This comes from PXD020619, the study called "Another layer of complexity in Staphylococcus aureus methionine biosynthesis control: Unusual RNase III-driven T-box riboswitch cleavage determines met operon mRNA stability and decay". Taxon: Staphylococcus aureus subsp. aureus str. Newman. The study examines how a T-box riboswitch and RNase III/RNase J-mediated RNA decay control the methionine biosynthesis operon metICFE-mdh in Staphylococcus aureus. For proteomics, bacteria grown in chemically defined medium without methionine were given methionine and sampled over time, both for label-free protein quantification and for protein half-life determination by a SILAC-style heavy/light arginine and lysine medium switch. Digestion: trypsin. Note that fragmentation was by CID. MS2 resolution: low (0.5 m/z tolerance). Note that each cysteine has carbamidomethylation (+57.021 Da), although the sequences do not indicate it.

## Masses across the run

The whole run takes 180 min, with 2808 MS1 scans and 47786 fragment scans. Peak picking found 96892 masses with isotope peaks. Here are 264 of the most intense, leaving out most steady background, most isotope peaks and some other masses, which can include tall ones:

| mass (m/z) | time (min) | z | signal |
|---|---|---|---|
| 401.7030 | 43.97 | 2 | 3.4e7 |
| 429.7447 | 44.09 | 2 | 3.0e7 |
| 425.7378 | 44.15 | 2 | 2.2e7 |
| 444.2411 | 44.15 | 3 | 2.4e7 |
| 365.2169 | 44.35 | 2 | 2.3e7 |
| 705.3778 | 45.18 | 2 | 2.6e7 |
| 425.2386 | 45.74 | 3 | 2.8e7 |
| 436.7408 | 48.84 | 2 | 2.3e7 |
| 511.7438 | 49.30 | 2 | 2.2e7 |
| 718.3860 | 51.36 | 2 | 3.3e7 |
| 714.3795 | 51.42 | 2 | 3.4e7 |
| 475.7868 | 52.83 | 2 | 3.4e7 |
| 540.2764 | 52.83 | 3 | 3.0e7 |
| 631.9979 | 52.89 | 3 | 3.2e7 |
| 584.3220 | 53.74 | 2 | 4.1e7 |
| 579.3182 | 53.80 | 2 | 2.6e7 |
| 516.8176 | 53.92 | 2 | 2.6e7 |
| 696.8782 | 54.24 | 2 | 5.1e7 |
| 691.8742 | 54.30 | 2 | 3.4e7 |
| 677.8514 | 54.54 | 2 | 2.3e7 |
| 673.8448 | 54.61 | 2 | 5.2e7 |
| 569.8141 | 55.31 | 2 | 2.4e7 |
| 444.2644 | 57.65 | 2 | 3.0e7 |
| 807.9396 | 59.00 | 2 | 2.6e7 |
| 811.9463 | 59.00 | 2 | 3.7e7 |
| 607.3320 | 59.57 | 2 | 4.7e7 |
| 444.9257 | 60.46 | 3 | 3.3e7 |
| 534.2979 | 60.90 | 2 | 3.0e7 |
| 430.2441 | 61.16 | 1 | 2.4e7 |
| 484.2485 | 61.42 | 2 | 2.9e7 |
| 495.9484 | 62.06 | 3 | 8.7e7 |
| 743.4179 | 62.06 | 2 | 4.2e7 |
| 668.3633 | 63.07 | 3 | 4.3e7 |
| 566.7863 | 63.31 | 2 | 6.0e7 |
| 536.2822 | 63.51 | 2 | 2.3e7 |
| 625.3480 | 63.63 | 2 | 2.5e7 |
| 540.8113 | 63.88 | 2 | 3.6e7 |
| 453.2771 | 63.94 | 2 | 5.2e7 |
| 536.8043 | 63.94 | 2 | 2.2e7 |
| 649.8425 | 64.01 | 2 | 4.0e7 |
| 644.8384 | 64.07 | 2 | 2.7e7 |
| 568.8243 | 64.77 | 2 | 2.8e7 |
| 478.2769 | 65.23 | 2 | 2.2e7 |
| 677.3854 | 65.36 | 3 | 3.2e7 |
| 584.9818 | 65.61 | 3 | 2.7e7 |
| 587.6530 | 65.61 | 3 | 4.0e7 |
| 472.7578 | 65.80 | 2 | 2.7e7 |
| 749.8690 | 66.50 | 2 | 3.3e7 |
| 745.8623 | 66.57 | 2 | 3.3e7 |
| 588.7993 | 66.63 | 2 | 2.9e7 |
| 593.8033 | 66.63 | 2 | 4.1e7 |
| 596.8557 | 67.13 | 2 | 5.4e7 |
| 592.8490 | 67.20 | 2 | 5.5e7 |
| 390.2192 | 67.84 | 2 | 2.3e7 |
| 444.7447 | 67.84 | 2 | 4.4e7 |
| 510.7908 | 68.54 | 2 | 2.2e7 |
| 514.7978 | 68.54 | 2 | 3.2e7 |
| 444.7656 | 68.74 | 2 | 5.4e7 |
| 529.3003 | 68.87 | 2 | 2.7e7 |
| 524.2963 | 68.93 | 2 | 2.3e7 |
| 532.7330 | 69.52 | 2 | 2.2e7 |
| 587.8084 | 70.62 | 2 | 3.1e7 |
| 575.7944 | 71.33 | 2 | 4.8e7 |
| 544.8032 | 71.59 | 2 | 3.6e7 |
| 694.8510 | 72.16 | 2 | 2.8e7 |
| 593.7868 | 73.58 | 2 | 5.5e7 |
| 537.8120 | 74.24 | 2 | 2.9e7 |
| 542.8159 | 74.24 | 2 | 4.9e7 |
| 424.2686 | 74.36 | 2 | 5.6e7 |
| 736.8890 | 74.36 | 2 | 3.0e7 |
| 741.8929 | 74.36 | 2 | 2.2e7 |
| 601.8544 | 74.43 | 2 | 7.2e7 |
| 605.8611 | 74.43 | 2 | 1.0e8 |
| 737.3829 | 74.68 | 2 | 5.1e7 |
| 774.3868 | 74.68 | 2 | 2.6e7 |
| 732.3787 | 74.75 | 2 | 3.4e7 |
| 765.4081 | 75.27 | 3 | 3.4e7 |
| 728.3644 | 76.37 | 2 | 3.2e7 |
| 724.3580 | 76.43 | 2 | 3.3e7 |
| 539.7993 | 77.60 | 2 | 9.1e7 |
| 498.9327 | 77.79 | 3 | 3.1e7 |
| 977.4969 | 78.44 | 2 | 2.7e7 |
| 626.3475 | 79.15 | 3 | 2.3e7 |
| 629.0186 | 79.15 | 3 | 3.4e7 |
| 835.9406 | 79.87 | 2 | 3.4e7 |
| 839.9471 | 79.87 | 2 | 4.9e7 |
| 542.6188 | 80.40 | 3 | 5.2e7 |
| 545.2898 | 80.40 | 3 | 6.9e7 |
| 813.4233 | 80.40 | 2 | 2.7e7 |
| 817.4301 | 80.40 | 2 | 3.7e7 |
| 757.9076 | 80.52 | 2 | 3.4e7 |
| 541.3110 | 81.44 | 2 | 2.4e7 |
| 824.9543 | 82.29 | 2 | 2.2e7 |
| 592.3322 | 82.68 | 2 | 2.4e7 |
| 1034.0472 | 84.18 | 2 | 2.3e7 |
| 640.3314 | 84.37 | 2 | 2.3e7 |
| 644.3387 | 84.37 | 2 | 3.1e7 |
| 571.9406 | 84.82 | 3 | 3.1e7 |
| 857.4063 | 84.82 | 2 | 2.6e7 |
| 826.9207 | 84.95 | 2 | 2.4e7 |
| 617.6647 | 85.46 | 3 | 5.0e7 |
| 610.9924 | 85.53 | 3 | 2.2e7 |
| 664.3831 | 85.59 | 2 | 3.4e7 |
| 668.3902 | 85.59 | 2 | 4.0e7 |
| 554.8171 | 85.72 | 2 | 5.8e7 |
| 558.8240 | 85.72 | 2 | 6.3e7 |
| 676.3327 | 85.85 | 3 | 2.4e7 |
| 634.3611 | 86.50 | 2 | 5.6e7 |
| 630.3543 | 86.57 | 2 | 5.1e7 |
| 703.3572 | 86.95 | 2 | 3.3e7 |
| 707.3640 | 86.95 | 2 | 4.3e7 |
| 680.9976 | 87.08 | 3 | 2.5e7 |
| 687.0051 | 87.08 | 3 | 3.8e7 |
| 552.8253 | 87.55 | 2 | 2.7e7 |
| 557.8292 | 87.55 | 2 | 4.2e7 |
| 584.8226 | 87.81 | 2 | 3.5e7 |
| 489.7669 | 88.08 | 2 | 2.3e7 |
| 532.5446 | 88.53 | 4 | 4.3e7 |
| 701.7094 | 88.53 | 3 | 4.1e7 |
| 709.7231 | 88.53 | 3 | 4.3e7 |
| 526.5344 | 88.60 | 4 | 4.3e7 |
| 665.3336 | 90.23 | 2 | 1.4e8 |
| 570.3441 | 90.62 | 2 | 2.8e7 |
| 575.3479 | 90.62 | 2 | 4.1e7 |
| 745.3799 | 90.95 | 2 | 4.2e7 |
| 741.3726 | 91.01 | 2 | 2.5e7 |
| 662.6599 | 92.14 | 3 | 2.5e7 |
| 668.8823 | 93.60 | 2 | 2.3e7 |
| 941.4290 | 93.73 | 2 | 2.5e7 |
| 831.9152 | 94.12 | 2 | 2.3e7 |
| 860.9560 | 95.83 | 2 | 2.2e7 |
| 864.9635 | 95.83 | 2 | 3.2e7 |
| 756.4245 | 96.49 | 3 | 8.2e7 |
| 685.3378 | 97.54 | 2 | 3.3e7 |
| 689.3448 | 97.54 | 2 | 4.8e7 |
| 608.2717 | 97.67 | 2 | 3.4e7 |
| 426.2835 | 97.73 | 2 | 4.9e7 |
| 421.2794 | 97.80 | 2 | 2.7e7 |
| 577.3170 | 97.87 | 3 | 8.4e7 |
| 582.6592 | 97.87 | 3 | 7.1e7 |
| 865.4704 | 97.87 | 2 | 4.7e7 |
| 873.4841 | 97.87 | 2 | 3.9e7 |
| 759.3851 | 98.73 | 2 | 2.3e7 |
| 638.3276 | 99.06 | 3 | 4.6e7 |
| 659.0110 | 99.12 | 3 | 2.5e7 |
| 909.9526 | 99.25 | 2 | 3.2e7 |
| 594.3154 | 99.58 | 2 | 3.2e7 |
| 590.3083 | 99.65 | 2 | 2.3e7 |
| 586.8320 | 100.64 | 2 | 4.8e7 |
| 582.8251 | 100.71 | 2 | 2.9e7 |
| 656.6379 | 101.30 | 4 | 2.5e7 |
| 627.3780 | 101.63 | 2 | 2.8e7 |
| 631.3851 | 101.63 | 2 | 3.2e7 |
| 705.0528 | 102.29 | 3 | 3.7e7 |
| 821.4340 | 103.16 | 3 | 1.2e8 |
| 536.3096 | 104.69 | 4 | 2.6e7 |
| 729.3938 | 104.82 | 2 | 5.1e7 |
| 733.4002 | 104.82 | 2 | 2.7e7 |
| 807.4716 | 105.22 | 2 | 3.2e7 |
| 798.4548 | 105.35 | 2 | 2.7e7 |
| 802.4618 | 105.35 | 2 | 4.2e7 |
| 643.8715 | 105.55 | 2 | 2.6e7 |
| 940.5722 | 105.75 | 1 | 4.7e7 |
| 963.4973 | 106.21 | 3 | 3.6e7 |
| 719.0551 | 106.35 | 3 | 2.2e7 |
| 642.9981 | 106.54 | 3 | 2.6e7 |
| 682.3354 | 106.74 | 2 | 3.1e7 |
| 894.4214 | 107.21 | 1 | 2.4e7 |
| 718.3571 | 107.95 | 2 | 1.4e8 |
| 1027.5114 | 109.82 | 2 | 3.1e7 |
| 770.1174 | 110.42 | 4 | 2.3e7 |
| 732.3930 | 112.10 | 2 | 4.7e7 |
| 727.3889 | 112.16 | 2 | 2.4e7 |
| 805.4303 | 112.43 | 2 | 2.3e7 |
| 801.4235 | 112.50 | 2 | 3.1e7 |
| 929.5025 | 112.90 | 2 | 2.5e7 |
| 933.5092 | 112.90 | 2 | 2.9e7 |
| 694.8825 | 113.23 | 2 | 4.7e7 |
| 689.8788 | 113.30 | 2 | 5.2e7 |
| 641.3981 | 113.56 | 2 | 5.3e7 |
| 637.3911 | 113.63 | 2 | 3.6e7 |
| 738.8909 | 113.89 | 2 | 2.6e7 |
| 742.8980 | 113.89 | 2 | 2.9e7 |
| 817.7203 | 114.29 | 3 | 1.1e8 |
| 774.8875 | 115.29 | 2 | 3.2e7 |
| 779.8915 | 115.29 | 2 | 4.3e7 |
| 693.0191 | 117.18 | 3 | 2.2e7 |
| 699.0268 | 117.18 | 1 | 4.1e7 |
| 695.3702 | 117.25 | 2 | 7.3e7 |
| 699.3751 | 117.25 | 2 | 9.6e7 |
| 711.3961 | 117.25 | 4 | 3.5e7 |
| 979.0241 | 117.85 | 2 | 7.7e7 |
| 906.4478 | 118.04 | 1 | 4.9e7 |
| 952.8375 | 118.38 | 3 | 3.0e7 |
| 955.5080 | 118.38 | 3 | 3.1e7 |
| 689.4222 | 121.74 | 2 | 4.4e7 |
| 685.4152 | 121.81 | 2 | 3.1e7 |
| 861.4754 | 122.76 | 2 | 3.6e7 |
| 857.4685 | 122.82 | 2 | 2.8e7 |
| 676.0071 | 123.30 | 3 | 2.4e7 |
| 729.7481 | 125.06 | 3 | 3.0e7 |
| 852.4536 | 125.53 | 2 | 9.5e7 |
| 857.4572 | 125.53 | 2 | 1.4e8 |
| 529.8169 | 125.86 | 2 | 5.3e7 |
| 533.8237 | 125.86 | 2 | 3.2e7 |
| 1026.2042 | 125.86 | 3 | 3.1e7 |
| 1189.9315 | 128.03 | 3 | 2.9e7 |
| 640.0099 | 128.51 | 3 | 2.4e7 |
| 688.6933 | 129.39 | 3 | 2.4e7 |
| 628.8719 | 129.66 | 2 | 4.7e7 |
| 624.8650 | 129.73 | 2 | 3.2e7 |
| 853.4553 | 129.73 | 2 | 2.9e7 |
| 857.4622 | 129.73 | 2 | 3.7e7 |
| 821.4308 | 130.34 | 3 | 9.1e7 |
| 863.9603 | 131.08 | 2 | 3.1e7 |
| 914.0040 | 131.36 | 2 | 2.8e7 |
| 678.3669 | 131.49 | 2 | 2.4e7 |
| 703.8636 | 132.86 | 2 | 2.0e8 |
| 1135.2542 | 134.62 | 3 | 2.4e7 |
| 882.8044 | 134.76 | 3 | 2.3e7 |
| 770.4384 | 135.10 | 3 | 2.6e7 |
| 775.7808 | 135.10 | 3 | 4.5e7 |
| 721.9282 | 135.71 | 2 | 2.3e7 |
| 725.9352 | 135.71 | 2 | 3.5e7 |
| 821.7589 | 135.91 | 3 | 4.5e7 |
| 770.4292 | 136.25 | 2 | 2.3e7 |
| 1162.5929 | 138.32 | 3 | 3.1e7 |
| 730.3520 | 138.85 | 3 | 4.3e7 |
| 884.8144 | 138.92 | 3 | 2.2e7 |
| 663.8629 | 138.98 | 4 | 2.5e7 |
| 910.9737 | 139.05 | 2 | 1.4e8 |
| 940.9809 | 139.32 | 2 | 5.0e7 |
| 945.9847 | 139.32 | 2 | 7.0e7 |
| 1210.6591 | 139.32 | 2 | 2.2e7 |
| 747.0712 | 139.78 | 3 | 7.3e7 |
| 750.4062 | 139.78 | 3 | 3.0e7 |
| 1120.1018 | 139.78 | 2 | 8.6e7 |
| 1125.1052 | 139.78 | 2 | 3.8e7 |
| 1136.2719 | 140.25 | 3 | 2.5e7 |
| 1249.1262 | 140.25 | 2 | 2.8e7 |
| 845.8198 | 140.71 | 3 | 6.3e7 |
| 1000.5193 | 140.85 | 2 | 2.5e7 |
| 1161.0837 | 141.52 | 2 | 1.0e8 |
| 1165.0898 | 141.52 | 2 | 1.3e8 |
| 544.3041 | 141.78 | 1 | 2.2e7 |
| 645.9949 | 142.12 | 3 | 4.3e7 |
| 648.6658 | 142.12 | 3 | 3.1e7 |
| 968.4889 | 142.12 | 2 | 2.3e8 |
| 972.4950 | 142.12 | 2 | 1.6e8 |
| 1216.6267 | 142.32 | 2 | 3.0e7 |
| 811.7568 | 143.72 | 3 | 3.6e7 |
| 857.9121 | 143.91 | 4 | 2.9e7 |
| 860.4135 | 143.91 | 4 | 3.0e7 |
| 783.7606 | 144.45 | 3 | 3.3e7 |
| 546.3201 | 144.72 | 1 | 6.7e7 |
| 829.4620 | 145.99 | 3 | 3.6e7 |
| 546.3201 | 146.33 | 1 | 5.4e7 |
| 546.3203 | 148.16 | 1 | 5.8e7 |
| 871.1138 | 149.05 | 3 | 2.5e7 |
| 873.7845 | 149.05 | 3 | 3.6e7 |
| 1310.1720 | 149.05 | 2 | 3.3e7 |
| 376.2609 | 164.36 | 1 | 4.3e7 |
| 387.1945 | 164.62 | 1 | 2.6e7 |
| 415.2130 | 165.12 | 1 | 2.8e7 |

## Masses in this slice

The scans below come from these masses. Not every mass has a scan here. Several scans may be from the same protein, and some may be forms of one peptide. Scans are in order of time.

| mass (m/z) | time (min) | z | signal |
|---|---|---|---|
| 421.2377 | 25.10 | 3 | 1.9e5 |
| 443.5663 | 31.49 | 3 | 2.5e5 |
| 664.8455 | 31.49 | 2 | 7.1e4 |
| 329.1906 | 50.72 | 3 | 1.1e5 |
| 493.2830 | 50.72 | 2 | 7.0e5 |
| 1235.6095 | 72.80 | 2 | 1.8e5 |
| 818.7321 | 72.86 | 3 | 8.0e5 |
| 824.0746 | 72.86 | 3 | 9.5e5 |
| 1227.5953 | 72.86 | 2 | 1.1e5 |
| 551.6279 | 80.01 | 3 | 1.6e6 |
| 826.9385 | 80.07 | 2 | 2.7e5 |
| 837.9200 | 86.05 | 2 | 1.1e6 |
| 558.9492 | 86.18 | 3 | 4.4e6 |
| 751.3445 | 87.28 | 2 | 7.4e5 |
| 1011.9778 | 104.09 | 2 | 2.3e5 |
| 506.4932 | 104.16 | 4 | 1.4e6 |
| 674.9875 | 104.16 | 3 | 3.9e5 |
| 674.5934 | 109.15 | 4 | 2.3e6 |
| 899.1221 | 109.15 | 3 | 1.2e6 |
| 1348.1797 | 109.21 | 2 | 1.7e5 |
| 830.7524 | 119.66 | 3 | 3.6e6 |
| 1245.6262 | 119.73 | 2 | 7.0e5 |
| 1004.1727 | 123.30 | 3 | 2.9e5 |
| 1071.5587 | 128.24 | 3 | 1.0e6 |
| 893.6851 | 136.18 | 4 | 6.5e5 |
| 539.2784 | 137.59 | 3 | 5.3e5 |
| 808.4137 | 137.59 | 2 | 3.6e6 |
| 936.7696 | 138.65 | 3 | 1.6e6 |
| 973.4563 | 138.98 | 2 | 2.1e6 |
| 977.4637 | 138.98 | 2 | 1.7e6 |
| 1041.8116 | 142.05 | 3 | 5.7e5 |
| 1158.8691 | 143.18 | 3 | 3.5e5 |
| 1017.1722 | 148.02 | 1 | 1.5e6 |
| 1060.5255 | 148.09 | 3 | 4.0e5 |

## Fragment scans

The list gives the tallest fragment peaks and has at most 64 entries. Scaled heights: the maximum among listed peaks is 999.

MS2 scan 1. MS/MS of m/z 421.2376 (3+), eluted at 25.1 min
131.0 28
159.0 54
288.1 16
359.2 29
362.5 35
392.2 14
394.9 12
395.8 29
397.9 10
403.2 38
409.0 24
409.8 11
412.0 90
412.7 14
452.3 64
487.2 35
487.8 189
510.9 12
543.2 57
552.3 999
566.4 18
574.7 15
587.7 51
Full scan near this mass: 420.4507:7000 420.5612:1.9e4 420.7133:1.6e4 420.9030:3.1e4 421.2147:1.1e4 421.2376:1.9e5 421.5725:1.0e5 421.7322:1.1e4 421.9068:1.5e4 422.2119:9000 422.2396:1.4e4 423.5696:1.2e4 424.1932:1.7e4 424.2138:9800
Best candidate: SAEALNNQIR[Label:13C(6)15N(4)]K[Label:13C(6)15N(2)]
Est. probability: 99%
Next best: -
Source protein: Glucose-6-phosphate 1-dehydrogenase (zwf, A0A0H3KGM7)
Fragment annotation: 395.8 y6^2+, 452.3 y7^2+, 487.8 y8^2+, 552.3 y9^2+, 587.7 y10^2+, 159.0 b2, 359.2 b4, 131.0 a2

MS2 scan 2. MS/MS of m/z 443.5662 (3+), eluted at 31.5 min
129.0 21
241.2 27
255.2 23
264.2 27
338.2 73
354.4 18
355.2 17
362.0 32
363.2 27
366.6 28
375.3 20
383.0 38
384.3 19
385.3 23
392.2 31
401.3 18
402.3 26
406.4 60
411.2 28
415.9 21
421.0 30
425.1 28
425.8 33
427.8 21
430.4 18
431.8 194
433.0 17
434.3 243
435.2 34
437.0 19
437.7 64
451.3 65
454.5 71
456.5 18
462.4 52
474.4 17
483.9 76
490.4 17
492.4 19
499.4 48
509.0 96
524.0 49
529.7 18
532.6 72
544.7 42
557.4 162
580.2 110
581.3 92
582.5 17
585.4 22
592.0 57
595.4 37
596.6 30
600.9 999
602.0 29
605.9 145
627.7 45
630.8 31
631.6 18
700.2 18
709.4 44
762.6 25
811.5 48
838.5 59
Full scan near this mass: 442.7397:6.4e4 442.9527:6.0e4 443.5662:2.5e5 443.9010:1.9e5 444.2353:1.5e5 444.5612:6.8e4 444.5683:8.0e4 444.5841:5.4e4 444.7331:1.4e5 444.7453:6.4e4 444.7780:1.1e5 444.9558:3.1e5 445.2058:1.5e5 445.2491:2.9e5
Best candidate: KSFKEEEIYR
Est. probability: 99%
Next best: -
Source protein: Glucose-6-phosphate 1-dehydrogenase (zwf, A0A0H3KGM7)
Fragment annotation: 338.2 y2, 451.3 y3, 580.2 y4, 709.4 y5, 838.5 y6, 483.9 y7^2+, 557.4 y8^2+, 600.9 y9^2+, 375.3 b6^2+, 434.3 y3-NH3, 435.2 y3-NH3 iso1

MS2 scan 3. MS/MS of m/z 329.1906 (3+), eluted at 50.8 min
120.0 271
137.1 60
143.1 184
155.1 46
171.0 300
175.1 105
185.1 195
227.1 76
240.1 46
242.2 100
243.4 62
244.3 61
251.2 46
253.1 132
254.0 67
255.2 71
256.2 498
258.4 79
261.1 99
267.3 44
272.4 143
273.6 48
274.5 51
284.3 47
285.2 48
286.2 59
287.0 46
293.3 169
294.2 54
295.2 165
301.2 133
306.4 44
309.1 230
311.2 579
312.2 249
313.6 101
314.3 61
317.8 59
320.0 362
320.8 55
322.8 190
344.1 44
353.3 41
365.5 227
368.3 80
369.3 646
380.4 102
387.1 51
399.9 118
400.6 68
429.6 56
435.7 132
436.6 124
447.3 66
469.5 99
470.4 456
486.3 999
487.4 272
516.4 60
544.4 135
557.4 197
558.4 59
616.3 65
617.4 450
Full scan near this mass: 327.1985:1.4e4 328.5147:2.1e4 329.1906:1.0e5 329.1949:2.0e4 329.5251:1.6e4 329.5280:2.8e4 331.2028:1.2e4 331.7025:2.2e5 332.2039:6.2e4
Best candidate: K[Label:13C(6)15N(2)]GEFFIAR[Label:13C(6)15N(4)]
Est. probability: 95%
Next best: -
Source protein: UPF0637 protein NWMN_0972 (NWMN_0972, A6QFW2) (or a close relative)
Fragment annotation: 185.1 y1, 256.2 y2, 369.3 y3, 516.4 y4, 470.4 b4, 617.4 b5, 309.1 b5^2+, 295.2 a3, 120.0 imm. F

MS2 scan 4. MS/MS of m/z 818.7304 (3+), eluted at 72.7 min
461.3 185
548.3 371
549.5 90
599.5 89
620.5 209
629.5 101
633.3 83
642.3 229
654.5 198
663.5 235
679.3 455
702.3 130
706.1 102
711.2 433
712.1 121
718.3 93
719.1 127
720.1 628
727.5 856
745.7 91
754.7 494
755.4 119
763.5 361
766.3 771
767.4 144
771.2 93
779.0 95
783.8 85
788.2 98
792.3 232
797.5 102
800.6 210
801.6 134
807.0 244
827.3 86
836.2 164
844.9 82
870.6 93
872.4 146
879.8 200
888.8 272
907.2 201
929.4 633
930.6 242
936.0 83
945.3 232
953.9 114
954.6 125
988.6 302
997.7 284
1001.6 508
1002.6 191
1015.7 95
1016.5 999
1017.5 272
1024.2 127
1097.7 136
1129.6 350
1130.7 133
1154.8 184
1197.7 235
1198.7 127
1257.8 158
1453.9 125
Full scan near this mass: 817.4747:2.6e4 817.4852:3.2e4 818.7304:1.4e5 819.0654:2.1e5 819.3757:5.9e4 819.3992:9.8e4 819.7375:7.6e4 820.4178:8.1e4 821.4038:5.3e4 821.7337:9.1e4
Best candidate: KNTQGIETEPVQLSYSMSAQDK
Est. probability: 99%
Next best: -
Source protein: Glucose-6-phosphate 1-dehydrogenase (zwf, A0A0H3KGM7)
Fragment annotation: 461.3 y4, 548.3 y5, 679.3 y6, 766.3 y7, 929.4 y8, 1016.5 y9, 1129.6 y10, 1257.8 y11, 629.5 y11^2+, 1453.9 y13, 727.5 y13^2+, 907.2 y16^2+, 642.3 b6, 872.4 b8, 1001.6 b9, 1197.7 b11, 599.5 b11^2+, 663.5 b12^2+, 720.1 b13^2+, 763.5 b14^2+, 844.9 b15^2+, 888.8 b16^2+, 953.9 b17^2+, 997.7 b18^2+, 620.5 y11-H2O^2+, 654.5 b12-H2O^2+, 754.7 b14-H2O^2+, 836.2 b15-H2O^2+, 988.6 b18-H2O^2+, 1024.2 b19-H2O^2+, 1154.8 b21^2+ or y21-H2O^2+, 767.4 y7 iso1, 930.6 y8 iso1, 1002.6 b9 iso1, 1017.5 y9 iso1, 1130.7 y10 iso1, 1198.7 b11 iso1

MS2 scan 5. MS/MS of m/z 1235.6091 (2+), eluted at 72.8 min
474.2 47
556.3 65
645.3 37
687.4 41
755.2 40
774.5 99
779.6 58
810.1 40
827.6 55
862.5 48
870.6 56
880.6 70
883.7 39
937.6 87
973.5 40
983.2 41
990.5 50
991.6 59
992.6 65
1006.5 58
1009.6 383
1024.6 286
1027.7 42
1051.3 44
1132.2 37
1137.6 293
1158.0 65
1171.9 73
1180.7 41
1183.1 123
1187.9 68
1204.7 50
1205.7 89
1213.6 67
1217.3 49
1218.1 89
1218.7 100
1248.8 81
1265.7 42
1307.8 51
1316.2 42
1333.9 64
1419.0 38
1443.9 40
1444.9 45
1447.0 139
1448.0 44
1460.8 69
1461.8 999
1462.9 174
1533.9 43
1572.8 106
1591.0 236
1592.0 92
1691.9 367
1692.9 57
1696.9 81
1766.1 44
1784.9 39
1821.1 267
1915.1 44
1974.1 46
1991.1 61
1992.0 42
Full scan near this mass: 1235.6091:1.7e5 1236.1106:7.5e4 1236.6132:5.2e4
Best candidate: K[Label:13C(6)15N(2)]NTQGIETEPVQLSYSMSAQDK[Label:13C(6)15N(2)]
Est. probability: 99%
Next best: -
Source protein: Glucose-6-phosphate 1-dehydrogenase (zwf, A0A0H3KGM7)
Fragment annotation: 556.3 y5, 687.4 y6, 774.5 y7, 937.6 y8, 1024.6 y9, 1137.6 y10, 1265.7 y11, 1461.8 y13, 1591.0 y14, 1691.9 y15, 1821.1 y16, 1991.1 y18, 779.6 b7, 880.6 b8, 1009.6 b9, 1205.7 b11, 1333.9 b12, 1447.0 b13, 1533.9 b14, 1696.9 b15, 1915.1 b17, 1006.5 y9-H2O, 1248.8 y11-NH3, 1443.9 y13-H2O, 1444.9 y13-NH3, 1572.8 y14-H2O, 862.5 b8-H2O, 991.6 b9-H2O, 992.6 b9-NH3, 1187.9 b11-H2O, 1766.1 b16-H2O, 1448.0 b13 iso1, 1462.9 y13 iso1, 1592.0 y14 iso1, 1692.9 y15 iso1, 1992.0 y18 iso1

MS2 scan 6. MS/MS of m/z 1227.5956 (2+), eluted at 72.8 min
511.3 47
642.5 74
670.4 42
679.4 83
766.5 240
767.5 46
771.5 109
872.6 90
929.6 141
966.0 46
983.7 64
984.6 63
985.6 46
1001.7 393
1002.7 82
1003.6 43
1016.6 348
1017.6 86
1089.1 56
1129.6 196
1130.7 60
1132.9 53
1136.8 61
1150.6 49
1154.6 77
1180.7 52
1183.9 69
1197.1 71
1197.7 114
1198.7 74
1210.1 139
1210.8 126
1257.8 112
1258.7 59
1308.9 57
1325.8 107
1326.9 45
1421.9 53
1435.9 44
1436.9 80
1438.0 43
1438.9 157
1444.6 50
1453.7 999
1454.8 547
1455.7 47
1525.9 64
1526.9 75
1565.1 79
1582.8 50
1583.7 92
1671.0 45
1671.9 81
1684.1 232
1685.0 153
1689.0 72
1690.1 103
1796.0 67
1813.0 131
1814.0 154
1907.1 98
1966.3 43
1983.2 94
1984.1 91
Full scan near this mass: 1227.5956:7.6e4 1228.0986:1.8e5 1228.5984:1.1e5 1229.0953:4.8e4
The same neutral mass as scan 4, at another charge and at about the same time. The peaks in common include scan 4's b11, y6, y7, y8, y9, y10, y11 and y13.
Best candidate: KNTQGIETEPVQLSYSMSAQDK
Est. probability: 99%
Next best: -
Source protein: Glucose-6-phosphate 1-dehydrogenase (zwf, A0A0H3KGM7)
Fragment annotation: 679.4 y6, 766.5 y7, 929.6 y8, 1016.6 y9, 1129.6 y10, 1257.8 y11, 1453.7 y13, 1582.8 y14, 1813.0 y16, 1983.2 y18, 642.5 b6, 771.5 b7, 872.6 b8, 1001.7 b9, 1197.7 b11, 1325.8 b12, 1438.9 b13, 1525.9 b14, 1689.0 b15, 1907.1 b17, 1435.9 y13-H2O, 1436.9 y13-NH3, 1796.0 y16-NH3, 511.3 b5-H2O, 983.7 b9-H2O, 1180.7 b11-NH3, 1308.9 b12-NH3, 1421.9 b13-NH3, 1671.0 b15-H2O, 1671.9 b15-NH3, 767.5 y7 iso1, 1002.7 b9 iso1, 1017.6 y9 iso1, 1130.7 y10 iso1, 1198.7 b11 iso1, 1258.7 y11 iso1, 1326.9 b12 iso1, 1438.0 y13-NH3 iso1, 1454.8 y13 iso1, 1526.9 b14 iso1, 1814.0 y16 iso1, 1984.1 y18 iso1

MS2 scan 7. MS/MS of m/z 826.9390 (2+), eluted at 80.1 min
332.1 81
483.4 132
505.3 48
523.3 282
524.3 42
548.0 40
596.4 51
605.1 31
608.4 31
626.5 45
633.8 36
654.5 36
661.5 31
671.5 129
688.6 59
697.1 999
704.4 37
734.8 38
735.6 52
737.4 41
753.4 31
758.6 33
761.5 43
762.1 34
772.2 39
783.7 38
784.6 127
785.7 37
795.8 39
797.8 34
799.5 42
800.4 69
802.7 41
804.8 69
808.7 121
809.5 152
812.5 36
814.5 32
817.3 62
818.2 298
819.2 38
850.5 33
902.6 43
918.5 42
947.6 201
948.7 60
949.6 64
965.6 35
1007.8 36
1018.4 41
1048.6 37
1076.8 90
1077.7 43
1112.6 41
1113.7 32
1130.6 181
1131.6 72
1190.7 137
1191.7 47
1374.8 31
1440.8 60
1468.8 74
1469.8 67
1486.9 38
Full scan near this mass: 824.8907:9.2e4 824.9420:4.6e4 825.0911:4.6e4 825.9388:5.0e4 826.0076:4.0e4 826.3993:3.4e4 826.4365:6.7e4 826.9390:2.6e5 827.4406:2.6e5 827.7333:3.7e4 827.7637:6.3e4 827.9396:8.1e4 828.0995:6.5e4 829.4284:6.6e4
Best candidate: MEALNEYIR[Label:13C(6)15N(4)]PQLR[Label:13C(6)15N(4)]
Est. probability: 99%
Next best: -
Source protein: UPF0637 protein NWMN_0972 (NWMN_0972, A6QFW2)
Fragment annotation: 523.3 y4, 965.6 y7, 483.4 y7^2+, 548.0 y8^2+, 661.5 y10^2+, 697.1 y11^2+, 761.5 y12^2+, 332.1 b3, 1130.6 b9, 1468.8 b12, 505.3 y4-H2O, 671.5 y5-H2O, 947.6 y7-H2O, 1190.7 y9-H2O, 1374.8 y11-H2O, 1112.6 b9-H2O, 1440.8 a12, 818.2 parent-H2O^2+, 524.3 y4 iso1, 1131.6 b9 iso1, 1469.8 b12 iso1

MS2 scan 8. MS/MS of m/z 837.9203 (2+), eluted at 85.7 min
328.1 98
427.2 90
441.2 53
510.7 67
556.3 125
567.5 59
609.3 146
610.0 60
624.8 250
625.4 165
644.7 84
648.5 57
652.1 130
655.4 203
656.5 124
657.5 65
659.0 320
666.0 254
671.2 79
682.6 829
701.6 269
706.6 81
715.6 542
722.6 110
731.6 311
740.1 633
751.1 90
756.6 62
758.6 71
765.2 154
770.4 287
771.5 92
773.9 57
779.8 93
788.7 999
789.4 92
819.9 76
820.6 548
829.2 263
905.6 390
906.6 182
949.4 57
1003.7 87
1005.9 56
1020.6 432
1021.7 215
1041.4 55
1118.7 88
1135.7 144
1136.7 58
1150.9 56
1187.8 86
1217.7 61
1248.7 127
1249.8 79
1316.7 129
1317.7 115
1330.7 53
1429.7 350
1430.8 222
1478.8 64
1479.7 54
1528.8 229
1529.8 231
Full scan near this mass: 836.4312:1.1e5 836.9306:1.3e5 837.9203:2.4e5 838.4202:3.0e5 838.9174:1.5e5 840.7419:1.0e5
Best candidate: VPDDLDDFNREIVK
Est. probability: 99%
Next best: -
Source protein: Uncharacterized protein SAV1875 (SAV1875, P0A0K0)
Fragment annotation: 758.6 y6, 905.6 y7, 1020.6 y8, 510.7 y8^2+, 1135.7 y9, 1248.7 y10, 624.8 y10^2+, 682.6 y11^2+, 1478.8 y12, 740.1 y12^2+, 788.7 y13^2+, 427.2 b4, 655.4 b6, 770.4 b7, 1316.7 b11, 659.0 b11^2+, 1429.7 b12, 715.6 b12^2+, 1528.8 b13, 1003.7 y8-NH3, 1118.7 y9-NH3, 829.2 parent-H2O^2+, 771.5 b7 iso1, 906.6 y7 iso1, 1021.7 y8 iso1, 1136.7 y9 iso1, 1249.8 y10 iso1, 1317.7 b11 iso1, 1430.8 b12 iso1, 1479.7 y12 iso1, 1529.8 b13 iso1

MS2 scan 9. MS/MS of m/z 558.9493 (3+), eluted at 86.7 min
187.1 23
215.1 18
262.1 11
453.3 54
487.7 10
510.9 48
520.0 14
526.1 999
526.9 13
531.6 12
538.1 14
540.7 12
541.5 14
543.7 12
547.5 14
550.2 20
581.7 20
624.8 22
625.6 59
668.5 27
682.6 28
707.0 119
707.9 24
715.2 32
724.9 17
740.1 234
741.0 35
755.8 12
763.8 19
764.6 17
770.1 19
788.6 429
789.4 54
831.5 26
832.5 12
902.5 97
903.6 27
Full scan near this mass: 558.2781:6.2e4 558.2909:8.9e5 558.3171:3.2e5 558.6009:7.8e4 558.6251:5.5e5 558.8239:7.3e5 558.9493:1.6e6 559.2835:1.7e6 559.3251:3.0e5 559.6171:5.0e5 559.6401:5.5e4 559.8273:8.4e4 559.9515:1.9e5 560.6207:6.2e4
The same neutral mass as scan 8, at another charge. Shared peaks include scan 8's y8^2+, y10^2+, y11^2+, y12^2+ and y13^2+.
Best candidate: VPDDLDDFNREIVK
Est. probability: 99%
Next best: -
Source protein: Uncharacterized protein SAV1875 (SAV1875, P0A0K0)
Fragment annotation: 453.3 y7^2+, 510.9 y8^2+, 624.8 y10^2+, 682.6 y11^2+, 740.1 y12^2+, 788.6 y13^2+, 526.1 y13^3+

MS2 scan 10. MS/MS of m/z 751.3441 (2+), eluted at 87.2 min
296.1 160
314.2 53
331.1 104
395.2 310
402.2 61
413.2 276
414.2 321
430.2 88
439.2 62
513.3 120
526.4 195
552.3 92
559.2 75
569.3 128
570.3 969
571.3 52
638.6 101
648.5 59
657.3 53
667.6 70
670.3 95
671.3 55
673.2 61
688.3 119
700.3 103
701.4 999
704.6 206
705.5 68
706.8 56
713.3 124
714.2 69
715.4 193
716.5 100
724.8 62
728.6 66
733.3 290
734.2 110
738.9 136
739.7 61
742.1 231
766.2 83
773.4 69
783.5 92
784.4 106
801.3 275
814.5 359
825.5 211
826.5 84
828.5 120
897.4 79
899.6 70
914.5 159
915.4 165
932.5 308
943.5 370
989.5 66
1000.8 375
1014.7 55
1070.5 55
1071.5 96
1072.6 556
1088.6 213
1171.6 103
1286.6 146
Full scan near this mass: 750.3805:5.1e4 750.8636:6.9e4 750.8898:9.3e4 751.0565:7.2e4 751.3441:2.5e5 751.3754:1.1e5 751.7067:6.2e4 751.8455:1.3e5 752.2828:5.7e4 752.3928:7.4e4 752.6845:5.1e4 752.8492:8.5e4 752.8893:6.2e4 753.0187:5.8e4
Best candidate: TNDVEEIMGVNDR[Label:13C(6)15N(4)]
Est. probability: 99%
Next best: -
Source protein: Bifunctional protein GlmU (glmU, Q99WA4)
Fragment annotation: 414.2 y3, 513.3 y4, 570.3 y5, 701.4 y6, 814.5 y7, 943.5 y8, 1072.6 y9, 1171.6 y10, 1286.6 y11, 331.1 b3, 430.2 b4, 559.2 b5, 688.3 b6, 801.3 b7, 932.5 b8, 989.5 b9, 1088.6 b10, 552.3 y5-H2O, 314.2 b3-NH3, 413.2 b4-NH3, 670.3 b6-H2O, 783.5 b7-H2O, 784.4 b7-NH3, 914.5 b8-H2O, 915.4 b8-NH3, 1070.5 b10-H2O, 1071.5 b10-NH3, 402.2 a4, 773.4 a7, 571.3 y5 iso1

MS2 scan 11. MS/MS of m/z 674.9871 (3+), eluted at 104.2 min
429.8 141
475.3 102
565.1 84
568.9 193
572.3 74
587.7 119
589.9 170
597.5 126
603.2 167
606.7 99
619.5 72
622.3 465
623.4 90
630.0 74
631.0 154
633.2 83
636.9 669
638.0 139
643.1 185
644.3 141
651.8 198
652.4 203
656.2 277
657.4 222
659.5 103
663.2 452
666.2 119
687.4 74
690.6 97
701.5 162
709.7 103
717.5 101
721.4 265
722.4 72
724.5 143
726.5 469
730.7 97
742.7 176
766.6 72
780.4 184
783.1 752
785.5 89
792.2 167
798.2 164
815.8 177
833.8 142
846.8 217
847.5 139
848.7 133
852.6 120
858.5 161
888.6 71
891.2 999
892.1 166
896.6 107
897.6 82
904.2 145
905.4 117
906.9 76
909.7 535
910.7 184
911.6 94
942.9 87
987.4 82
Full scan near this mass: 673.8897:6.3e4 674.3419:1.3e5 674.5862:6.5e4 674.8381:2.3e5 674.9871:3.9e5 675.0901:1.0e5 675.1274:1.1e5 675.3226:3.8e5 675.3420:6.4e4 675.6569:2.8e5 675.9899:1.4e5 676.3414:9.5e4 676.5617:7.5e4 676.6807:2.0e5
Best candidate: DTNKIDAFMEHVFYHR
Est. probability: 99%
Next best: -
Source protein: Glucose-6-phosphate 1-dehydrogenase (zwf, A0A0H3KGM7)
Fragment annotation: 475.3 y3, 622.3 y4, 721.4 y5, 858.5 y6, 987.4 y7, 726.5 y11^2+, 783.1 y12^2+, 904.2 y14^2+, 636.9 y15^3+, 572.3 b5, 687.4 b6, 651.8 b11^2+, 701.5 b12^2+, 623.4 y4 iso1, 722.4 y5 iso1

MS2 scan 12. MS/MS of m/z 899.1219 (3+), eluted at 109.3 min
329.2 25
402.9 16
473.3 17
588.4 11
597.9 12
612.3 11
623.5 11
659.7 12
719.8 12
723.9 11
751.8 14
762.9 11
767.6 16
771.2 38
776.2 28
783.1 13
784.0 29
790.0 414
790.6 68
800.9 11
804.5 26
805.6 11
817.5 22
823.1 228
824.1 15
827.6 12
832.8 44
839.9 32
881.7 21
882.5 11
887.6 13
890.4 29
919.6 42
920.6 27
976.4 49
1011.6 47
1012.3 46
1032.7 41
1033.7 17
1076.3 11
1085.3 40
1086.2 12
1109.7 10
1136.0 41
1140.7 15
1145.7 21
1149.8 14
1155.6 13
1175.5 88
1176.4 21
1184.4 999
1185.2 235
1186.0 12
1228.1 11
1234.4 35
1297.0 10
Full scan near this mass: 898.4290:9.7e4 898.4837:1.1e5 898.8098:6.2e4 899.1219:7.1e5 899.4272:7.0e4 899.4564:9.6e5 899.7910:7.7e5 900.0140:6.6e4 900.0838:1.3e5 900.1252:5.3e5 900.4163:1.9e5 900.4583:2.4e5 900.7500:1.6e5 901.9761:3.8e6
Best candidate: NDVPTFAICHGPQILIDTDDLKGR
Est. probability: 99%
Next best: -
Source protein: Uncharacterized protein SAV1875 (SAV1875, P0A0K0)
Fragment annotation: 804.5 y7, 1032.7 y9, 1145.7 y10, 771.2 y14^2+, 839.9 y15^2+, 976.4 y17^2+, 1011.6 y18^2+, 1085.3 y19^2+, 1136.0 y20^2+, 1184.4 y21^2+, 790.0 y21^3+, 823.1 y22^3+, 329.2 b3, 776.2 b14^2+, 832.8 b15^2+, 1175.5 y21-H2O^2+, 805.6 y7 iso1, 1033.7 y9 iso1

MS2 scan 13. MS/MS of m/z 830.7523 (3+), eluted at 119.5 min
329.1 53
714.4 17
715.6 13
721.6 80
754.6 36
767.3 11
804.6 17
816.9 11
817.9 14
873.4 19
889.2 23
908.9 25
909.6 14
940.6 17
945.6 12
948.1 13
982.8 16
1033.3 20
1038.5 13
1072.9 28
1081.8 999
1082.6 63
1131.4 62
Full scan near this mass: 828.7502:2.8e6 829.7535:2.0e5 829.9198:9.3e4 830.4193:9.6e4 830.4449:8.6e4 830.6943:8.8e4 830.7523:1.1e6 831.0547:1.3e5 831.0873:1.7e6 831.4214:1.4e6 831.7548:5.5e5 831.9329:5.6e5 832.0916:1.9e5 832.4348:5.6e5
Compared with scan 12, the neutral mass is about 205.11 Da lighter. Shared peaks include scan 12's b3. Moved by the same mass, divided by the ion's charge: that scan's y18^2+ to 908.9 (y16^2+ here), y21^2+ to 1081.8 (y19^2+ here), y21^3+ to 721.6 (y19^3+ here), y22^3+ to 754.6 (y20^3+ here).
Best candidate: NDVPTFAICHGPQILIDTDDLK[Label:13C(6)15N(2)]
Est. probability: 90%
Next best: -
Source protein: Uncharacterized protein SAV1875 (SAV1875, P0A0K0)
Fragment annotation: 908.9 y16^2+, 1081.8 y19^2+, 721.6 y19^3+, 1131.4 y20^2+, 754.6 y20^3+, 329.1 b3, 889.2 b16^2+

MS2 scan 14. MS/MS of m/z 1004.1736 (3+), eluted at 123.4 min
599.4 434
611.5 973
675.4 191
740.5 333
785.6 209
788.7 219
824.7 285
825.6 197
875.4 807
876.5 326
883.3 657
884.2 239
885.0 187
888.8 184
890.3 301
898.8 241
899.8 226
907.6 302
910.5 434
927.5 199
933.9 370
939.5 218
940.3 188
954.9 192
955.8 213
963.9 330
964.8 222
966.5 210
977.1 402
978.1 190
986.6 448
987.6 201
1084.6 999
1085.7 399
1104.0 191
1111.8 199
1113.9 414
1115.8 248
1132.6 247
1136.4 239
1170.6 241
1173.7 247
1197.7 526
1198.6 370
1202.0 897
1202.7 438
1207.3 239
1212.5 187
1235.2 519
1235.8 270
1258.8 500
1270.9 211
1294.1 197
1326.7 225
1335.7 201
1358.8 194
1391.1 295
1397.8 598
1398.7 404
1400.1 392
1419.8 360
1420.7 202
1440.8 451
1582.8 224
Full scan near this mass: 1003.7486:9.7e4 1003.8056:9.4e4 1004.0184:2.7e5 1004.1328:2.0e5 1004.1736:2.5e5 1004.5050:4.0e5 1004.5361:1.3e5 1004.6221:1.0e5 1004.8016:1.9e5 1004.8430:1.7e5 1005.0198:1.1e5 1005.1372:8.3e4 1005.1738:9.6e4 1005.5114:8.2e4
Best candidate: IVEEKDATQAEKDINEISSGIFAFNNK
Est. probability: 99%
Next best: -
Source protein: Bifunctional protein GlmU (glmU, Q99WA4)
Fragment annotation: 740.5 y6, 910.5 y8, 1084.6 y10, 1197.7 y11, 1326.7 y12, 1440.8 y13, 1113.9 y20^2+, 1270.9 y23^2+, 1335.7 y24^2+, 1400.1 y25^2+, 933.9 y25^3+, 599.4 b5, 785.6 b7, 907.6 b16^2+, 1136.4 b21^2+, 963.9 b17^2+ or y17^2+, 1198.6 y11 iso1

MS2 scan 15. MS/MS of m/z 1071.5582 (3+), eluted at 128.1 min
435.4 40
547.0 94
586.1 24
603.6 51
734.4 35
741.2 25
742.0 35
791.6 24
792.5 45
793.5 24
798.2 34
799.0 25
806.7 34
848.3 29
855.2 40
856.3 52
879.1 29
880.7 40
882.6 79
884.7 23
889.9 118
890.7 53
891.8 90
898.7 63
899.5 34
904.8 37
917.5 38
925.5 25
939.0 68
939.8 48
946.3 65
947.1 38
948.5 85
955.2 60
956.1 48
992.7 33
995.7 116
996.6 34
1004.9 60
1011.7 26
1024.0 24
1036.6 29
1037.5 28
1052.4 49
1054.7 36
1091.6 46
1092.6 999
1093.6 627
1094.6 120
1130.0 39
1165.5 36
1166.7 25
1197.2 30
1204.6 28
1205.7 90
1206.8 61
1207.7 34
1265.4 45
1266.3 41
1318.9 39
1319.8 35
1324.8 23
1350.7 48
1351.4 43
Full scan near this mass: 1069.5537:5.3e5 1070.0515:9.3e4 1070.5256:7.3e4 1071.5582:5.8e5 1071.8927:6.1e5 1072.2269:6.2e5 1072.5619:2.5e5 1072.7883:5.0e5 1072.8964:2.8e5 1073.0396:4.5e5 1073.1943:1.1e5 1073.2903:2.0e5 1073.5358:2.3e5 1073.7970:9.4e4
Best candidate: VTVDVGIAEAK[Label:13C(6)15N(2)]PEDYDALLIPGGFSPDHLR[Label:13C(6)15N(4)]
Est. probability: 99%
Next best: -
Source protein: Uncharacterized protein SAV1875 (SAV1875, P0A0K0)
Fragment annotation: 435.4 y3, 734.4 y6, 1092.6 y10, 1205.7 y11, 1318.9 y12, 1265.4 y23^2+, 884.7 b9, 1091.6 b11, 891.8 b17^2+, 948.5 y17^2+ or b18^2+, 995.7 y9 or b19-H2O^2+, 1093.6 y10 iso1, 1206.8 y11 iso1, 1319.8 y12 iso1

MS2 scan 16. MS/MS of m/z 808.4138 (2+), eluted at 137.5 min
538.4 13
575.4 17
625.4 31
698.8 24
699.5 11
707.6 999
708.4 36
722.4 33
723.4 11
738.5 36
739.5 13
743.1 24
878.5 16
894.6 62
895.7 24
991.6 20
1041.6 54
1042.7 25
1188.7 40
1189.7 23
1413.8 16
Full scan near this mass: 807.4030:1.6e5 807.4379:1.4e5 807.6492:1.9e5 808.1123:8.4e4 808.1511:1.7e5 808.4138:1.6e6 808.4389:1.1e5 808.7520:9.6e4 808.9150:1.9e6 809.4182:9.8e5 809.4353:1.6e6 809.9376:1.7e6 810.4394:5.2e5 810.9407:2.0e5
Best candidate: MAPQFFGVISDYLK
Est. probability: 99%
Next best: -
Source protein: Glucose-6-phosphate 1-dehydrogenase (zwf, A0A0H3KGM7)
Fragment annotation: 538.4 y4, 625.4 y5, 738.5 y6, 894.6 y8, 1041.6 y9, 1188.7 y10, 1413.8 y12, 707.6 y12^2+, 743.1 y13^2+, 575.4 b5, 722.4 b6, 878.5 b8, 991.6 b9, 723.4 b6 iso1, 739.5 y6 iso1, 895.7 y8 iso1, 1042.7 y9 iso1, 1189.7 y10 iso1

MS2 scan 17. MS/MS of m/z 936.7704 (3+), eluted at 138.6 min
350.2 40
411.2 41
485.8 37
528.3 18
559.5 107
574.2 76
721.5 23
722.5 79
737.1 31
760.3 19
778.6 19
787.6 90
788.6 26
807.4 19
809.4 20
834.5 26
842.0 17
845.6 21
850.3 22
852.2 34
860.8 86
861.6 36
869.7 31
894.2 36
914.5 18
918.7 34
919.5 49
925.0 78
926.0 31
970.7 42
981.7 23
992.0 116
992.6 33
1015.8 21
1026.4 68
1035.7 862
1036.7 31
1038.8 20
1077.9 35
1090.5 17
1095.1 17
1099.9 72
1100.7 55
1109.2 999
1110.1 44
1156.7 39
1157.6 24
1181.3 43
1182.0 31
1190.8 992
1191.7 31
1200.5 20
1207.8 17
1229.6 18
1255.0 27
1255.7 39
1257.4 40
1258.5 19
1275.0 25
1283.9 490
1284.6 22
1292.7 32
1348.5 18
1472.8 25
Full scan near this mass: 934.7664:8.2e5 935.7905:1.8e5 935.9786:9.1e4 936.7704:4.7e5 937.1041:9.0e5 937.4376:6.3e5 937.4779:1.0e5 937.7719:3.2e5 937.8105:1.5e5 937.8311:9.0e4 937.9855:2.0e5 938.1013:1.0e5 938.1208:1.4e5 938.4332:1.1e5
Best candidate: ELGEYFSDFFTSQTGETFYPHVAK[Label:13C(6)15N(2)]
Est. probability: 99%
Next best: -
Source protein: UPF0637 protein NWMN_0972 (NWMN_0972, A6QFW2) (or a close relative)
Fragment annotation: 559.5 y5, 722.5 y6, 869.7 y7, 1156.7 y10, 1472.8 y13, 737.1 y13^2+, 787.6 y14^2+, 860.8 y15^2+, 992.0 y17^2+, 1035.7 y18^2+, 1109.2 y19^2+, 1190.8 y20^2+, 1283.9 y22^2+, 411.2 b4-H2O, 1157.6 y10 iso1

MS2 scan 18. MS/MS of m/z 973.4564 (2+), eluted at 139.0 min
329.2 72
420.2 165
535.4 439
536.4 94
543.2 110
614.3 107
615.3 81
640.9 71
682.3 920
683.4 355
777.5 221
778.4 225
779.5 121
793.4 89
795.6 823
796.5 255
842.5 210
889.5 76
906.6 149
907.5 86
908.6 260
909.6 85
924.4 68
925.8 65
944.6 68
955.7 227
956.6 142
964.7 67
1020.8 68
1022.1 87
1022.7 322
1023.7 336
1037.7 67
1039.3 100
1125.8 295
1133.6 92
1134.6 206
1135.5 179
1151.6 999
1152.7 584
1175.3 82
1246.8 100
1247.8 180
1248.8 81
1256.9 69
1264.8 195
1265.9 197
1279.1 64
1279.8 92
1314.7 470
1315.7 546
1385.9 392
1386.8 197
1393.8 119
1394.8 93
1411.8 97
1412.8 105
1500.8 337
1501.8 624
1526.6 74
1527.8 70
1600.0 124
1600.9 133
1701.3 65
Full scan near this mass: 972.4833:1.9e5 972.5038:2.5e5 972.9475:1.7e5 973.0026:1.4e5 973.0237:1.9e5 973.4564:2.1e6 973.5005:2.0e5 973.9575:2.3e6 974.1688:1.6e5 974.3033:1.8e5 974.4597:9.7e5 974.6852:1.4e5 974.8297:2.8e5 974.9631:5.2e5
Best candidate: MNTVDAYENLLFDCLK
Est. probability: 99%
Next best: -
Source protein: Glucose-6-phosphate 1-dehydrogenase (zwf, A0A0H3KGM7)
Fragment annotation: 420.2 y3, 535.4 y4, 682.3 y5, 795.6 y6, 908.6 y7, 1022.7 y8, 1314.7 y10, 1385.9 y11, 1500.8 y12, 1600.0 y13, 924.4 b8, 1264.8 b11, 1411.8 b12, 1526.6 b13, 329.2 b3-H2O, 543.2 b5-H2O, 614.3 b6-H2O, 777.5 b7-H2O, 778.4 b7-NH3, 906.6 b8-H2O, 1246.8 b11-H2O, 1393.8 b12-H2O, 1133.6 b10-H2O or y9-H2O, 1134.6 b10-NH3 or y9-NH3, 1151.6 y9 or b10, 964.7 parent-H2O^2+, 536.4 y4 iso1, 683.4 y5 iso1, 779.5 b7-NH3 iso1, 796.5 y6 iso1, 909.6 y7 iso1, 1386.8 y11 iso1, 1412.8 b12 iso1, 1600.9 y13 iso1

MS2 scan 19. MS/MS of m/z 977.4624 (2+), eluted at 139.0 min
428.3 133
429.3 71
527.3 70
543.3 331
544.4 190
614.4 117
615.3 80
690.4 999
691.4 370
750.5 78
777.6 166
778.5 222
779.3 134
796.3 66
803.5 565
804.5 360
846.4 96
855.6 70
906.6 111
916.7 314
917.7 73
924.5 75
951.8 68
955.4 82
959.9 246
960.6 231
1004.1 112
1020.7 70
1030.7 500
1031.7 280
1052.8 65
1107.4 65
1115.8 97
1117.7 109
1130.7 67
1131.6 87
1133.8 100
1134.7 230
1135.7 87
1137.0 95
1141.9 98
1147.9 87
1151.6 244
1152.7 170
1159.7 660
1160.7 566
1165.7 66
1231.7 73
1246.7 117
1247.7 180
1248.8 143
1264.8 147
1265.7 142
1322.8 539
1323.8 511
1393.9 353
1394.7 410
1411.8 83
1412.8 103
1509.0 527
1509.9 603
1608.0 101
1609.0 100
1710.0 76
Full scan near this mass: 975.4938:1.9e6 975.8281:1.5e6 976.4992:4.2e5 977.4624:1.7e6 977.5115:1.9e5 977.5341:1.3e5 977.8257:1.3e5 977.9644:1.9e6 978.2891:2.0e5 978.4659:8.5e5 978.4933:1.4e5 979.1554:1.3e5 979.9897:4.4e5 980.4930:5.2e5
Relative to scan 18, this peptide measures about 8.01 Da heavier. Recurring here: scan 18's b8, b11 and b12. Shifted by that mass: scan 18's y4 to 543.3, y5 to 690.4, y6 to 803.5, y7 to 916.7, y8 to 1030.7.
Best candidate: MNTVDAYENLLFDCLK[Label:13C(6)15N(2)]
Est. probability: 99%
Next best: -
Source protein: Glucose-6-phosphate 1-dehydrogenase (zwf, A0A0H3KGM7)
Fragment annotation: 543.3 y4, 690.4 y5, 803.5 y6, 916.7 y7, 1030.7 y8, 1159.7 y9, 1322.8 y10, 1393.9 y11, 1509.0 y12, 1608.0 y13, 924.5 b8, 1151.6 b10, 1264.8 b11, 1411.8 b12, 614.4 b6-H2O, 777.6 b7-H2O, 778.5 b7-NH3, 906.6 b8-H2O, 1020.7 b9-H2O, 1246.7 b11-H2O, 1247.7 b11-NH3, 1394.7 b12-NH3, 428.3 b4-H2O or y3, 691.4 y5 iso1, 779.3 b7-NH3 iso1, 804.5 y6 iso1, 917.7 y7 iso1, 1031.7 y8 iso1, 1152.7 b10 iso1, 1160.7 y9 iso1, 1248.8 b11-NH3 iso1, 1265.7 b11 iso1, 1323.8 y10 iso1, 1509.9 y12 iso1, 1609.0 y13 iso1

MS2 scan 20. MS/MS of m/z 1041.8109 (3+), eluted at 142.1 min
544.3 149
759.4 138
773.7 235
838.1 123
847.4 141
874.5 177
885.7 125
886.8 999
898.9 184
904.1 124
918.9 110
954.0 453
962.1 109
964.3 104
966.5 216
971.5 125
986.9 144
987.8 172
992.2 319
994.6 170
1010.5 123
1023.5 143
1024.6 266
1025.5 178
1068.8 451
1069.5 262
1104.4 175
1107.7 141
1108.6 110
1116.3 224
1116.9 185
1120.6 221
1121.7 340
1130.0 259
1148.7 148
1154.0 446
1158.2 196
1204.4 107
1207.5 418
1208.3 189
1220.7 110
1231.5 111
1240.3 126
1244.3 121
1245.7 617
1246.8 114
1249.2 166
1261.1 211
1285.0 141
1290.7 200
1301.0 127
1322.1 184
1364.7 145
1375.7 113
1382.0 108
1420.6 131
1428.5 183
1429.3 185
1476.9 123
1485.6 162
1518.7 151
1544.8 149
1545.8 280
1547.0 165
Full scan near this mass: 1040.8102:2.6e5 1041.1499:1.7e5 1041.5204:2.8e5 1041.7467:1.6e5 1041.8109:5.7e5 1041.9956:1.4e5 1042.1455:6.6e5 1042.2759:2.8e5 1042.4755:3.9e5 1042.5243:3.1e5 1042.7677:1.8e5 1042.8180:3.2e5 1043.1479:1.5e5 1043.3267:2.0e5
Best candidate: HDVSNEESYQELLDFSNELDSQFELK[Label:13C(6)15N(2)]
Est. probability: 80%
Next best: other - 20%
Source protein: Glucose-6-phosphate 1-dehydrogenase (zwf, A0A0H3KGM7), if the peptide is right
Fragment annotation: 544.3 y4, 759.4 y6, 874.5 y7, 847.4 y14^2+, 1544.8 b13, 1068.8 b18^2+, 1290.7 b22^2+, 1428.5 b24^2+

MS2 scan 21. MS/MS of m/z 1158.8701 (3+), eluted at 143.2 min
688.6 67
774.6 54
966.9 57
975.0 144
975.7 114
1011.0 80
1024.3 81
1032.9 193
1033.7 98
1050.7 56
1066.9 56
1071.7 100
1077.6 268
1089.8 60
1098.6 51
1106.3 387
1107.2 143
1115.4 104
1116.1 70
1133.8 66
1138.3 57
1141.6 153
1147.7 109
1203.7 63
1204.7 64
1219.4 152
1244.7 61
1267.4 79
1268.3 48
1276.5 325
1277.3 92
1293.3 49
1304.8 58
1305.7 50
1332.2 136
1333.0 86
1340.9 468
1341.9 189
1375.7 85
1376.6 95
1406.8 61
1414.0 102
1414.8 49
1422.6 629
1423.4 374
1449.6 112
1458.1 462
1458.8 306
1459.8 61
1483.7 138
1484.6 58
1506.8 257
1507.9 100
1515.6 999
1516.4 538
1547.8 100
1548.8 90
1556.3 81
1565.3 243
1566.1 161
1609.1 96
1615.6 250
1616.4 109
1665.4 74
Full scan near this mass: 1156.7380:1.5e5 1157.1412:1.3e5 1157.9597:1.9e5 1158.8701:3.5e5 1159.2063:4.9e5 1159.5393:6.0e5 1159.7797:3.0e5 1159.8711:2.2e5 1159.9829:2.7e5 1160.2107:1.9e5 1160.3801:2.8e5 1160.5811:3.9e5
Best candidate: MNTVDAYENLLFDCLKGDATNFTHWEELK
Est. probability: 99%
Next best: -
Source protein: Glucose-6-phosphate 1-dehydrogenase (zwf, A0A0H3KGM7)
Fragment annotation: 1203.7 y9, 1304.8 y10, 1375.7 y11, 1547.8 y13, 774.6 y13^2+, 975.0 y16^2+, 1032.9 y17^2+, 1106.3 y18^2+, 1219.4 y20^2+, 1276.5 y21^2+, 1340.9 y22^2+, 1422.6 y23^2+, 1458.1 y24^2+, 1515.6 y25^2+, 1615.6 y27^2+, 1115.4 y28^3+, 1050.7 b18^2+, 1305.7 y10 iso1, 1548.8 y13 iso1

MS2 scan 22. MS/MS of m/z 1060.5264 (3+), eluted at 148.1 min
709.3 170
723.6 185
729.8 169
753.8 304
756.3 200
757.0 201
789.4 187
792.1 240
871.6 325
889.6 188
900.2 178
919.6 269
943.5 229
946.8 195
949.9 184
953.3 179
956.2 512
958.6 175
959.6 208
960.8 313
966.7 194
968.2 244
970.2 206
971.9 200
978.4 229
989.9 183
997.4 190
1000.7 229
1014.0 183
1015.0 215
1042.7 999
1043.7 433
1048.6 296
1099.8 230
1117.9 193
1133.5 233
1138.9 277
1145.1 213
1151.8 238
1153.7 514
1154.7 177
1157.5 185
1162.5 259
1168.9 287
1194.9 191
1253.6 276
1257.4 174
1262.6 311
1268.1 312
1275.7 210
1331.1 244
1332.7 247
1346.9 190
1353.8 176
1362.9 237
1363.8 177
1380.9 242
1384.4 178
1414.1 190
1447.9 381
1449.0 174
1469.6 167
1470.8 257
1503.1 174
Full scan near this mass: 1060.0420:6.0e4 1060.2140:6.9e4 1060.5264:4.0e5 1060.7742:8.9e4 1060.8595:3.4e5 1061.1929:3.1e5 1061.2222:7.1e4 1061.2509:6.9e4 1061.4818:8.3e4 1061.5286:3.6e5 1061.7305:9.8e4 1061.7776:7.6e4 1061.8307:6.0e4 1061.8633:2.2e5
Best candidate: DMVQNHMLQMVALLAMEAPISLNSEDIR[Label:13C(6)15N(4)]
Est. probability: 25%
Next best: other - 75%
Source protein: Glucose-6-phosphate 1-dehydrogenase (zwf, A0A0H3KGM7), if the peptide is right
Fragment annotation: 943.5 y8, 1153.7 y10, 756.3 b13^2+, 978.4 b17^2+, 1014.0 b18^2+, 1384.4 b25^2+, 1162.5 b21^2+ or y21^2+, 1353.8 y12 or y24^2+, 1154.7 y10 iso1

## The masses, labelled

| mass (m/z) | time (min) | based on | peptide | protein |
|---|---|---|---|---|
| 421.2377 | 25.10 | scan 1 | SAEALNNQIR[Label:13C(6)15N(4)]K[Label:13C(6)15N(2)] | zwf |
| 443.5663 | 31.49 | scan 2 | KSFKEEEIYR | zwf |
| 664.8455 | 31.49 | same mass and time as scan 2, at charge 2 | KSFKEEEIYR | zwf |
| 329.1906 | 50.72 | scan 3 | K[Label:13C(6)15N(2)]GEFFIAR[Label:13C(6)15N(4)] | NWMN_0972 (or a close relative) |
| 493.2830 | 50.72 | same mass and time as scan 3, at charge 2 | K[Label:13C(6)15N(2)]GEFFIAR[Label:13C(6)15N(4)] | NWMN_0972 (or a close relative) |
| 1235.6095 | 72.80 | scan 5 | K[Label:13C(6)15N(2)]NTQGIETEPVQLSYSMSAQDK[Label:13C(6)15N(2)] | zwf |
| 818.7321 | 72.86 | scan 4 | KNTQGIETEPVQLSYSMSAQDK | zwf |
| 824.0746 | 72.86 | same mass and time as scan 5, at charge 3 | K[Label:13C(6)15N(2)]NTQGIETEPVQLSYSMSAQDK[Label:13C(6)15N(2)] | zwf |
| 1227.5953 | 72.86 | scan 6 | KNTQGIETEPVQLSYSMSAQDK | zwf |
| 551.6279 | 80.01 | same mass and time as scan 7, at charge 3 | MEALNEYIR[Label:13C(6)15N(4)]PQLR[Label:13C(6)15N(4)] | NWMN_0972 |
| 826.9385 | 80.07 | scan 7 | MEALNEYIR[Label:13C(6)15N(4)]PQLR[Label:13C(6)15N(4)] | NWMN_0972 |
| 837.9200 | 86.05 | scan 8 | VPDDLDDFNREIVK | SAV1875 |
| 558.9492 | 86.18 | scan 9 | VPDDLDDFNREIVK | SAV1875 |
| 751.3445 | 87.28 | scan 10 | TNDVEEIMGVNDR[Label:13C(6)15N(4)] | glmU |
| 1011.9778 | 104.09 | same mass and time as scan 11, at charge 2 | DTNKIDAFMEHVFYHR | zwf |
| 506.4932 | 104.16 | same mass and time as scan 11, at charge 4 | DTNKIDAFMEHVFYHR | zwf |
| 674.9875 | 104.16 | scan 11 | DTNKIDAFMEHVFYHR | zwf |
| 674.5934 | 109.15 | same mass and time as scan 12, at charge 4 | NDVPTFAICHGPQILIDTDDLKGR | SAV1875 |
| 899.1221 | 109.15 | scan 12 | NDVPTFAICHGPQILIDTDDLKGR | SAV1875 |
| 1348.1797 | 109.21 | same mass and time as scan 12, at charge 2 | NDVPTFAICHGPQILIDTDDLKGR | SAV1875 |
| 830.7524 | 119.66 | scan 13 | NDVPTFAICHGPQILIDTDDLK[Label:13C(6)15N(2)] | SAV1875 |
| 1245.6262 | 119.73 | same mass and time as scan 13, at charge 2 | NDVPTFAICHGPQILIDTDDLK[Label:13C(6)15N(2)] | SAV1875 |
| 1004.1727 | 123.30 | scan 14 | IVEEKDATQAEKDINEISSGIFAFNNK | glmU |
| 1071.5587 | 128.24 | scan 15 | VTVDVGIAEAK[Label:13C(6)15N(2)]PEDYDALLIPGGFSPDHLR[Label:13C(6)15N(4)] | SAV1875 |
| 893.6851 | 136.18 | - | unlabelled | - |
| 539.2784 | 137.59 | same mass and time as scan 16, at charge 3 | MAPQFFGVISDYLK | zwf |
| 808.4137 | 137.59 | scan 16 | MAPQFFGVISDYLK | zwf |
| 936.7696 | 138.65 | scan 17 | ELGEYFSDFFTSQTGETFYPHVAK[Label:13C(6)15N(2)] | NWMN_0972 (or a close relative) |
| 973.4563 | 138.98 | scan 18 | MNTVDAYENLLFDCLK | zwf |
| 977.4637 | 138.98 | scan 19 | MNTVDAYENLLFDCLK[Label:13C(6)15N(2)] | zwf |
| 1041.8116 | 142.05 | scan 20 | HDVSNEESYQELLDFSNELDSQFELK[Label:13C(6)15N(2)] (uncertain) | zwf, if the peptide is right |
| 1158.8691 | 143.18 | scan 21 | MNTVDAYENLLFDCLKGDATNFTHWEELK | zwf |
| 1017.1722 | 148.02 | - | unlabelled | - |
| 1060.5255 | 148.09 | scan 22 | DMVQNHMLQMVALLAMEAPISLNSEDIR[Label:13C(6)15N(4)] (only a guess) | zwf, if the peptide is right |

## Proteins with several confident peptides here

- Scans 1, 2, 4, 5, 6, 11, 16, 18, 19 and 21: 7 peptides of Glucose-6-phosphate 1-dehydrogenase (zwf, A0A0H3KGM7). These scans cover residues 72-87, 122-135, 160-179 and 395-445 of its 494 residues. Scans 20 and 22 may belong here too.
- Scans 3, 7 and 17: 3 peptides of UPF0637 protein NWMN_0972 (NWMN_0972, A6QFW2). These scans cover residues 23-59 and 165-172 of its 204 residues. 2 of the peptides could also come from a close relative.
- Scans 8, 9, 12, 13 and 15: 4 peptides of Uncharacterized protein SAV1875 (SAV1875, P0A0K0). These scans cover residues 51-80, 97-120 and 155-168 of its 171 residues.
- Scans 10 and 14: 2 peptides of Bifunctional protein GlmU (glmU, Q99WA4). These scans cover residues 152-178 and 217-229 of its 450 residues.